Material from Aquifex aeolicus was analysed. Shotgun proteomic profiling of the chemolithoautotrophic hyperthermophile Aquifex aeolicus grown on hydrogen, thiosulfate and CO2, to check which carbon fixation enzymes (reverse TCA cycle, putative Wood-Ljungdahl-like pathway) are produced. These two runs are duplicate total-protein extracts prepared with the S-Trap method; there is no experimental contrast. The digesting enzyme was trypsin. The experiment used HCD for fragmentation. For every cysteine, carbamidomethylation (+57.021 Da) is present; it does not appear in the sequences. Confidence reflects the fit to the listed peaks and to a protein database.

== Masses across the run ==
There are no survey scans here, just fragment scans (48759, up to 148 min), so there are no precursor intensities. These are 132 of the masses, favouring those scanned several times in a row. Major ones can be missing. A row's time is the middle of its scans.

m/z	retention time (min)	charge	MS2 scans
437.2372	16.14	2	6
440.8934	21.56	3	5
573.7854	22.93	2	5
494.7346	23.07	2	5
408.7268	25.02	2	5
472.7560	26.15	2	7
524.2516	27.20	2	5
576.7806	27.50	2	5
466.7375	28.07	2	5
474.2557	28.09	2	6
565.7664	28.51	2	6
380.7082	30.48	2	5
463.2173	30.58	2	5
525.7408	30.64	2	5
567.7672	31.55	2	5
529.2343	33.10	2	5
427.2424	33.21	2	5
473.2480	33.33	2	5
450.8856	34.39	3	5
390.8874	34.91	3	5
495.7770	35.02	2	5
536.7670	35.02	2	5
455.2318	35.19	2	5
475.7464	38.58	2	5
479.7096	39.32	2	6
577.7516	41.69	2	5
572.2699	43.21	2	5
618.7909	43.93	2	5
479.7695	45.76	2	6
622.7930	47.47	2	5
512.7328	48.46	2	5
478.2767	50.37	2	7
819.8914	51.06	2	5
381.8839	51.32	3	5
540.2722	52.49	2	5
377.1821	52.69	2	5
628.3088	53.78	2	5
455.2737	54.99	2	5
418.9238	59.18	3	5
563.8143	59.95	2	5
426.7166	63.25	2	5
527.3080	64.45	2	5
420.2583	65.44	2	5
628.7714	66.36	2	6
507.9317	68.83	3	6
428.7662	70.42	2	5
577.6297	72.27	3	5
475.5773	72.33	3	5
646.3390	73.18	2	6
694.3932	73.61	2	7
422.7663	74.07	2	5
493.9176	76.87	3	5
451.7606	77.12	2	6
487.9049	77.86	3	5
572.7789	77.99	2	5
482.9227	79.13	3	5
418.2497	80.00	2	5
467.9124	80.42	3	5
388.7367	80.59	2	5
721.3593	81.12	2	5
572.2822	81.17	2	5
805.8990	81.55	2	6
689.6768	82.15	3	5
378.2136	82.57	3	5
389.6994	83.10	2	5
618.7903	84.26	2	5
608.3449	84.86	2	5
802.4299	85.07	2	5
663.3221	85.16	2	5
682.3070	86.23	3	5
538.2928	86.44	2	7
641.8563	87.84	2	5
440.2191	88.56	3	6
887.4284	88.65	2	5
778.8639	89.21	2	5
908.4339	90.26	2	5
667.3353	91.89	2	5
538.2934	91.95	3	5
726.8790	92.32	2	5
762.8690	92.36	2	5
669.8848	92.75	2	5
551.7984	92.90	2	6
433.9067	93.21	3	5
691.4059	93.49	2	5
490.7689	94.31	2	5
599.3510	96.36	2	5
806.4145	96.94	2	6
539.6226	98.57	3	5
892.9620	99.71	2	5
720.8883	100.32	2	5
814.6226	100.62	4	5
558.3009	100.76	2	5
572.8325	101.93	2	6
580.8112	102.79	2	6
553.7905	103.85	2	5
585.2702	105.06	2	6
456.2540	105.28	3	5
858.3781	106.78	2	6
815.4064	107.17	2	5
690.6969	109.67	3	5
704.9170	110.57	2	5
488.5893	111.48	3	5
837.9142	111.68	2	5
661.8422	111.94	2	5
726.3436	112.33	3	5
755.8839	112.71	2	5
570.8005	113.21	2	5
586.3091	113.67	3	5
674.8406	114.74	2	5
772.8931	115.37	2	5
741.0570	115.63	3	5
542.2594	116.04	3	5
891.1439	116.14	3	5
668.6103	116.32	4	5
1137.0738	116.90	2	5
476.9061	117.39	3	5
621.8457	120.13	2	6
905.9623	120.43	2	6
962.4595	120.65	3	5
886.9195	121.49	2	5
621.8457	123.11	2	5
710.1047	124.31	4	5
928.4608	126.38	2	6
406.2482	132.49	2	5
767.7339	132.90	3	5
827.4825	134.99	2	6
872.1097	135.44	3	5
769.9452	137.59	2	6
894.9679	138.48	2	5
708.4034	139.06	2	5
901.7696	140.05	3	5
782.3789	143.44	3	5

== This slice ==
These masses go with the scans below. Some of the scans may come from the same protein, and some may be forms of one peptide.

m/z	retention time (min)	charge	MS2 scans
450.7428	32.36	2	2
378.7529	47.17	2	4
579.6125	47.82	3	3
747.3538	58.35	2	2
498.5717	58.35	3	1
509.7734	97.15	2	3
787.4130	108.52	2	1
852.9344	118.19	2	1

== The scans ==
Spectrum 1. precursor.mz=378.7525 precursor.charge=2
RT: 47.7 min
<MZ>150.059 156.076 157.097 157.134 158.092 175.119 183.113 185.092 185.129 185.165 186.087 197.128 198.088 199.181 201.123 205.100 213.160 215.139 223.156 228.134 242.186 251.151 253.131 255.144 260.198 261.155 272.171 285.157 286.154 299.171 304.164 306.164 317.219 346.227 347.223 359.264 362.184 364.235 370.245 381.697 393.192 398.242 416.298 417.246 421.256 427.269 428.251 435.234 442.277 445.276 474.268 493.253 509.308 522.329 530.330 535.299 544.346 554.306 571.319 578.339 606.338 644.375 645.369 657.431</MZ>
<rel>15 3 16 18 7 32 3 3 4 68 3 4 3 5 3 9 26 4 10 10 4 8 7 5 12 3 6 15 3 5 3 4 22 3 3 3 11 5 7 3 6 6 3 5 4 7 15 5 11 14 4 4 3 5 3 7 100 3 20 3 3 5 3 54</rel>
Sequence: VLVQGLK
Reliability: 0.99
From: Lon protease (lon, O66605)
Ions assigned: 544.346 is y5, 185.165 is a2, 657.431 is y6, 213.160 is b2, 317.219 is y3, 428.251 is y4-17, 285.157 is internal VQG, 445.276 is y4, 260.198 is y2, 228.134 is internal VQ, 427.269 is y4-18, 158.092 is internal QG-28, 398.242 is internal LVQG, 299.171 is internal QGL, 242.186 is y2-18, 186.087 is internal QG

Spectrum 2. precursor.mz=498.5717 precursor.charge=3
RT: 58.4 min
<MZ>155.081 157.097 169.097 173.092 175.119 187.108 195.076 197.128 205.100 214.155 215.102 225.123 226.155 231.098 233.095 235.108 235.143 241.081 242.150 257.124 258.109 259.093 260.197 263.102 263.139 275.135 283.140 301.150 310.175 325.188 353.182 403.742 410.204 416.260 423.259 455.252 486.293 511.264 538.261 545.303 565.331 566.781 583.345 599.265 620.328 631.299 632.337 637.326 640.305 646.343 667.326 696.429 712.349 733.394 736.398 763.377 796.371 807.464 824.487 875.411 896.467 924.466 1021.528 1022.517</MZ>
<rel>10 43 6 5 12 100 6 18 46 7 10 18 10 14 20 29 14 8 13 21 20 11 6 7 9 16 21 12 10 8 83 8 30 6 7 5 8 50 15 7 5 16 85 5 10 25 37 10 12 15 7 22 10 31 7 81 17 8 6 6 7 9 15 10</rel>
Sequence: DVEEPKEEDIYK
Reliability: 0.99
From: Lon protease (lon, O66605)
Ions assigned: 187.108 is a2, 511.264 is y8^2, 631.299 is y10-18^2, 796.371 is y6, 566.781 is y9-18^2, 640.305 is y10^2, 712.349 is internal PKEEDI, 215.102 is b2, 310.175 is y2, 924.466 is y7, 667.326 is y5, 423.259 is y3, 599.265 is internal PKEED
Probable co-eluting peptide: ATQLPPELK (2+), giving 173.092 is b2, 260.197 is y2, 301.150 is b3, 486.293 is y4, 583.345 is y5, 696.429 is y6, 824.487 is y7

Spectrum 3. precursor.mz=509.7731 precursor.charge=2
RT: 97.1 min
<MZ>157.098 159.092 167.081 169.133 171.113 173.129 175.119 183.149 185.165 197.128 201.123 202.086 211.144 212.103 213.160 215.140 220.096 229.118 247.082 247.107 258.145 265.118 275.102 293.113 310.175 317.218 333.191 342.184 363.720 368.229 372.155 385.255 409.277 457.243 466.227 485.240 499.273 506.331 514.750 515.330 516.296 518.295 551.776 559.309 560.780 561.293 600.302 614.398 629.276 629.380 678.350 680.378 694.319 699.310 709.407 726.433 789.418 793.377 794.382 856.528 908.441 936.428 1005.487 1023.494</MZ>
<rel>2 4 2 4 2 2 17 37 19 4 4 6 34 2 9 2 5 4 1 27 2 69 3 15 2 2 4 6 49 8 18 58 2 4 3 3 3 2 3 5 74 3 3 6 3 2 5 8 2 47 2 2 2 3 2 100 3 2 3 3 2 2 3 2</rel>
Sequence: EYPLMPLR
Reliability: 0.99
From: Lon protease (lon, O66605)
Ions assigned: 726.433 is y6, 516.296 is y4, 265.118 is a2, 385.255 is y3, 363.720 is y6^2, 629.380 is y5, 183.149 is internal PL-28, 211.144 is internal PL, 372.155 is b3-18, 175.119 is y1, 293.113 is b2, 368.229 is y3-17, 342.184 is internal PLM, 275.102 is b2-18, 485.240 is b4-18, 499.273 is y4-17, 709.407 is y6-17

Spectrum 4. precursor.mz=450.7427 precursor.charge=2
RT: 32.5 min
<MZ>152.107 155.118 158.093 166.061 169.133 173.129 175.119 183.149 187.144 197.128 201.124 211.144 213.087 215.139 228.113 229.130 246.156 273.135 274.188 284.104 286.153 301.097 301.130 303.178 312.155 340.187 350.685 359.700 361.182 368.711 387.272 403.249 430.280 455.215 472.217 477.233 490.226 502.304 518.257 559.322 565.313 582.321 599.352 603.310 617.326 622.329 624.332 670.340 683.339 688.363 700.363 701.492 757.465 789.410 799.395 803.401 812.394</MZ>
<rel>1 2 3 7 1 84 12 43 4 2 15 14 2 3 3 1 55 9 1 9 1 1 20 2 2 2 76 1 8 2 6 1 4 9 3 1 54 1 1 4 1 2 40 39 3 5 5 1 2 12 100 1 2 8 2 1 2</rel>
Sequence: TVPIEDAR
Reliability: 0.99
From: Lon protease (lon, O66605)
Ions assigned: 700.363 is y6, 173.129 is a2, 350.685 is y6^2, 246.156 is y2, 490.226 is y4, 183.149 is internal PI-28, 603.310 is y5, 201.124 is b2, 211.144 is internal PI, 175.119 is y1, 455.215 is internal PIED, 361.182 is y3, 472.217 is y4-18, 158.093 is y1-17, 340.187 is internal PIE, 197.128 is internal VP, 683.339 is y6-17, 229.130 is y2-17, 169.133 is internal VP-28

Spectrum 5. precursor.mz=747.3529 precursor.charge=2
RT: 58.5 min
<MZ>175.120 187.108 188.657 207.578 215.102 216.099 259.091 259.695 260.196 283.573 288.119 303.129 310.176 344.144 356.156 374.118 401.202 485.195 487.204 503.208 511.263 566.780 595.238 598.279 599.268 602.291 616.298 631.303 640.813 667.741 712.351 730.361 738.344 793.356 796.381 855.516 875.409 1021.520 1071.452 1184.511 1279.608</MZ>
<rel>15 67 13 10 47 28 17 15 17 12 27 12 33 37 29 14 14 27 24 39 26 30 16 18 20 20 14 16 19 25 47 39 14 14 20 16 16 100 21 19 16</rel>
Same neutral mass as scan 2, in a different charge state and at about the same time. The peaks in common include that scan's b2, y2, y6 and y8^2.
Sequence: DVEEPKEEDIYK
Reliability: 0.99
From: Lon protease (lon, O66605)
Ions assigned: 1021.520 is y8, 187.108 is a2, 215.102 is b2, 712.351 is internal PKEEDI, 344.144 is b3, 310.176 is y2, 566.780 is y9-18^2, 511.263 is y8^2, 487.204 is internal EEDI, 1071.452 is b9, 599.268 is internal PKEED, 796.381 is y6, 259.091 is internal EE, 631.303 is y10-18^2, 1279.608 is y10, 374.118 is internal EED, 738.344 is precursor-18^2

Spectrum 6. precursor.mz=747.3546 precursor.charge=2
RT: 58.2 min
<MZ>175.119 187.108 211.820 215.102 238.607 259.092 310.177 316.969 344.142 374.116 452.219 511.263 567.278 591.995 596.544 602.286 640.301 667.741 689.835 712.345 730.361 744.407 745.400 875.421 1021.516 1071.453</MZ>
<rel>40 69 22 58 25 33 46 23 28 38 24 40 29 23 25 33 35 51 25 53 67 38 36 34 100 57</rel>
Same neutral mass as scan 2, in a different charge state and at about the same time. Shared peaks include scan 2's b2, y2, y8^2 and y10^2.
Sequence: DVEEPKEEDIYK
Reliability: 0.99
From: Lon protease (lon, O66605)
Ions assigned: 1021.516 is y8, 187.108 is a2, 215.102 is b2, 1071.453 is b9, 712.345 is internal PKEEDI, 310.177 is y2, 511.263 is y8^2, 374.116 is internal EED, 640.301 is y10^2, 259.092 is internal EE, 567.278 is y9-17^2, 344.142 is b3, 689.835 is y11^2

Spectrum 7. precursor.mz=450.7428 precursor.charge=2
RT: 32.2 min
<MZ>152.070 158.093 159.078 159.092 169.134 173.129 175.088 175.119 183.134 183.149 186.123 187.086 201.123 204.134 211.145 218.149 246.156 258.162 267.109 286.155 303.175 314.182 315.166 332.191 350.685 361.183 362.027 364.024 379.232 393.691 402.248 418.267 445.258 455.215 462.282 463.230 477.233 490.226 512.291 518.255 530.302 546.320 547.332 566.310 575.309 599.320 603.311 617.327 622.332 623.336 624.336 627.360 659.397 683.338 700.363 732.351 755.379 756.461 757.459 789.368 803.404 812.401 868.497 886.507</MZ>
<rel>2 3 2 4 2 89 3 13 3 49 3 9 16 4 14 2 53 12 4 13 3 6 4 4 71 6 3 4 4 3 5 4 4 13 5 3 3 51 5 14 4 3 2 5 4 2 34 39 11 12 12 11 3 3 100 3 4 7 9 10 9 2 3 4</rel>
The same precursor as scan 4 and at about the same time. The peaks in common include scan 4's b2, y1, y2, y3, y4, y5, y6 and y6^2.
Sequence: TVPIEDAR
Reliability: 0.99
From: Lon protease (lon, O66605)
Ions assigned: 700.363 is y6, 173.129 is a2, 350.685 is y6^2, 246.156 is y2, 490.226 is y4, 183.149 is internal PI-28, 603.311 is y5, 201.123 is b2, 211.145 is internal PI, 175.119 is y1, 455.215 is internal PIED, 361.183 is y3, 158.093 is y1-17, 683.338 is y6-17
Probable co-eluting peptide: VWVGEQGK (2+), giving 204.134 is y2, 286.155 is b2, 332.191 is y3, 518.255 is y5, 617.327 is y6, 803.404 is y7

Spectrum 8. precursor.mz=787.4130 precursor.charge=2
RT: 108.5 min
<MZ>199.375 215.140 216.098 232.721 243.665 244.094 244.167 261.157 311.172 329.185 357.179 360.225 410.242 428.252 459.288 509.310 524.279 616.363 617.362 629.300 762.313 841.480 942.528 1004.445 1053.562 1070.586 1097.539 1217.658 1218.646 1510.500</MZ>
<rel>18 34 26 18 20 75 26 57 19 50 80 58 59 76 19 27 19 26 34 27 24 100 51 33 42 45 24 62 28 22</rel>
Sequence: NELFQTPQVEAGIK
Reliability: 0.90
From: Lon protease (lon, O66605)
Ions assigned: 841.480 is y8, 357.179 is b3, 244.094 is b2, 1217.658 is y11, 942.528 is y9, 329.185 is a3, 1070.586 is y10, 1053.562 is y10-17, 216.098 is a2, 616.363 is y6

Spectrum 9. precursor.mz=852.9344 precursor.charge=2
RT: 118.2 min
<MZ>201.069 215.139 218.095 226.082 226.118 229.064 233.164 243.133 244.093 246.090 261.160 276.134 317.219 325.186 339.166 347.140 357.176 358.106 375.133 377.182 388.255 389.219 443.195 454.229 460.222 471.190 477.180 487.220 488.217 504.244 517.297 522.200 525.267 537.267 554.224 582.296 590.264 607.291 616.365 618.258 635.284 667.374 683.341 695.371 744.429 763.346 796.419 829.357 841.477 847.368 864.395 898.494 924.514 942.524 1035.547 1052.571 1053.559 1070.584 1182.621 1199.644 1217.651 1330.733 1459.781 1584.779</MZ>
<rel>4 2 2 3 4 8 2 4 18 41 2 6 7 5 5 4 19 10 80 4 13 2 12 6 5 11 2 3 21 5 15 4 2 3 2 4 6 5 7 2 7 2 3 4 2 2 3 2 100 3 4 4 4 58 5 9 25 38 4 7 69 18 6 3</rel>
Relative to scan 8, the neutral mass is about 131.04 Da heavier. The peaks in common include scan 8's y6, y8, y9, y10 and y11. Moved by the same mass: that scan's b2 to 375.133 (b3 here), b3 to 488.217 (b4 here).
Sequence: MNELFQTPQVEAGIK
Reliability: 0.99
From: Lon protease (lon, O66605)
Ions assigned: 841.477 is y8, 375.133 is b3, 1217.651 is y11, 942.524 is y9, 246.090 is b2, 1070.584 is y10, 1053.559 is y10-17, 488.217 is b4, 357.176 is internal NEL, 1330.733 is y12, 244.093 is internal NE, 517.297 is y5, 388.255 is y4, 471.190 is b4-17, 358.106 is b3-17, 1052.571 is y10-18, 229.064 is b2-17, 635.284 is b5, 616.365 is y6, 317.219 is y3, 1199.644 is y11-18, 454.229 is internal PQVE, 1459.781 is y13, 276.134 is internal FQ, 460.222 is a4, 607.291 is a5, 339.166 is internal NEL-18, 325.186 is internal PQV, 504.244 is internal NELF, 226.118 is internal PQ, 924.514 is y9-18, 347.140 is a3, 243.133 is internal EL, 377.182 is internal FQT, 864.395 is b7, 847.368 is b7-17, 226.082 is internal NE-18, 218.095 is a2, 389.219 is internal LFQ, 763.346 is b6, 525.267 is internal PQVEA, 215.139 is internal EL-28, 744.429 is y7, 233.164 is internal LF-28, 618.258 is b5-17, 261.160 is internal LF

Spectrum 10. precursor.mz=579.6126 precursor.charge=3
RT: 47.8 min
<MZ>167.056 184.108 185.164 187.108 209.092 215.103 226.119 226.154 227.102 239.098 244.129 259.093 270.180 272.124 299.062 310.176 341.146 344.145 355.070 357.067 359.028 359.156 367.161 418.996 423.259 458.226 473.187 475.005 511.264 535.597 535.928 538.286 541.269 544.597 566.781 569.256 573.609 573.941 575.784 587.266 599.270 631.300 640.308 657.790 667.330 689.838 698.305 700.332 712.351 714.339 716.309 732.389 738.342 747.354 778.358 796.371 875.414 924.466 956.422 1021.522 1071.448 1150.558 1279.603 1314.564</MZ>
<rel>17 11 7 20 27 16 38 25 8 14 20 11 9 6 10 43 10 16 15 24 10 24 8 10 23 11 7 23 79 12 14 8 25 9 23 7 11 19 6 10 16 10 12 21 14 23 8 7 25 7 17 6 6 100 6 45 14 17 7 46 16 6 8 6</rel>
Relative to scan 6, the neutral mass is about 243.12 Da heavier. Shared peaks include scan 6's y2, y8, y8^2, y10^2 and y11^2. Shifted by that mass: scan 6's b2 to 458.226 (b4 here), b3 to 587.266 (b5 here), b9 to 1314.564 (b11 here).
Sequence: DKDVEEPKEEDIYK
Reliability: 0.99
From: Lon protease (lon, O66605)
Ions assigned: 747.354 is y12^2, 511.264 is y8^2, 1021.522 is y8, 796.371 is y6, 310.176 is y2, 226.119 is b2-18, 226.154 is internal PK, 541.269 is y13^3, 712.351 is internal PKEEDI, 359.156 is b3, 566.781 is y9-18^2, 423.259 is y3, 689.838 is y11^2, 657.790 is b11^2, 187.108 is internal DV-28, 244.129 is b2, 573.941 is precursor-17^3, 716.309 is b6, 924.466 is y7, 599.270 is internal PKEED, 215.103 is internal DV, 344.145 is internal DVE, 667.330 is y5, 640.308 is y10^2, 458.226 is b4, 573.609 is precursor-18^3, 259.093 is internal EE, 631.300 is y10-18^2, 341.146 is b3-18, 587.266 is b5, 227.102 is b2-17, 538.286 is y4, 698.305 is b6-18, 1279.603 is y10, 473.187 is internal DVEE, 569.256 is b5-18, 575.784 is y9^2, 778.358 is y6-18, 1314.564 is b11, 738.342 is y12-18^2, 1150.558 is y9

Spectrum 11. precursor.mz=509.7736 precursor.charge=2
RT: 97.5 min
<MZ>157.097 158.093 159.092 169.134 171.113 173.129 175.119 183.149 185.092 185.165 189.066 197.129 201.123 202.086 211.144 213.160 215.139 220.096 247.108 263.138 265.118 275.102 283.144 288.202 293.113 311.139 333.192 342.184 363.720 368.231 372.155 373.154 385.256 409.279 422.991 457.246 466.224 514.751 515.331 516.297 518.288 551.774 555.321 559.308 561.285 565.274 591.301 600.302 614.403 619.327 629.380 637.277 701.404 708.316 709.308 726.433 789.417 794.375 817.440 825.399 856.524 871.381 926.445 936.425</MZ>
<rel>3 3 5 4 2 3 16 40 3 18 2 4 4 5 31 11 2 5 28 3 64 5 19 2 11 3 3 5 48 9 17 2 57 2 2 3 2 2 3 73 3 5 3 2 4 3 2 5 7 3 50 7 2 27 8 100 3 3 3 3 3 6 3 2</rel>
The same precursor as scan 3 and at about the same time. Shared peaks include that scan's b2, y1, y3, y4, y5, y6 and y6^2.
Sequence: EYPLMPLR
Reliability: 0.99
From: Lon protease (lon, O66605)
Ions assigned: 726.433 is y6, 516.297 is y4, 265.118 is a2, 385.256 is y3, 629.380 is y5, 363.720 is y6^2, 183.149 is internal PL-28, 211.144 is internal PL, 372.155 is b3-18, 175.119 is y1, 293.113 is b2, 368.231 is y3-17, 342.184 is internal PLM, 275.102 is b2-18, 158.093 is y1-17, 288.202 is y2

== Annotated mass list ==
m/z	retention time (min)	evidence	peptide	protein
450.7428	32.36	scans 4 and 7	TVPIEDAR	lon
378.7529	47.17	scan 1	VLVQGLK	lon
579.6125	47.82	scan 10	DKDVEEPKEEDIYK	lon
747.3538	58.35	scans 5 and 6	DVEEPKEEDIYK	lon
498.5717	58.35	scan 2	DVEEPKEEDIYK	lon
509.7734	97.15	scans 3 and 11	EYPLMPLR	lon
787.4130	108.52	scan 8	NELFQTPQVEAGIK	lon
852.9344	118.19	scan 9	MNELFQTPQVEAGIK	lon

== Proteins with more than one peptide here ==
- Scans 1, 2, 3, 4, 5, 6, 7, 8, 9, 10 and 11: 7 peptides of Lon protease (lon, O66605). These scans cover residues 1-23, 63-76, 86-93 and 96-102 of its 795 residues.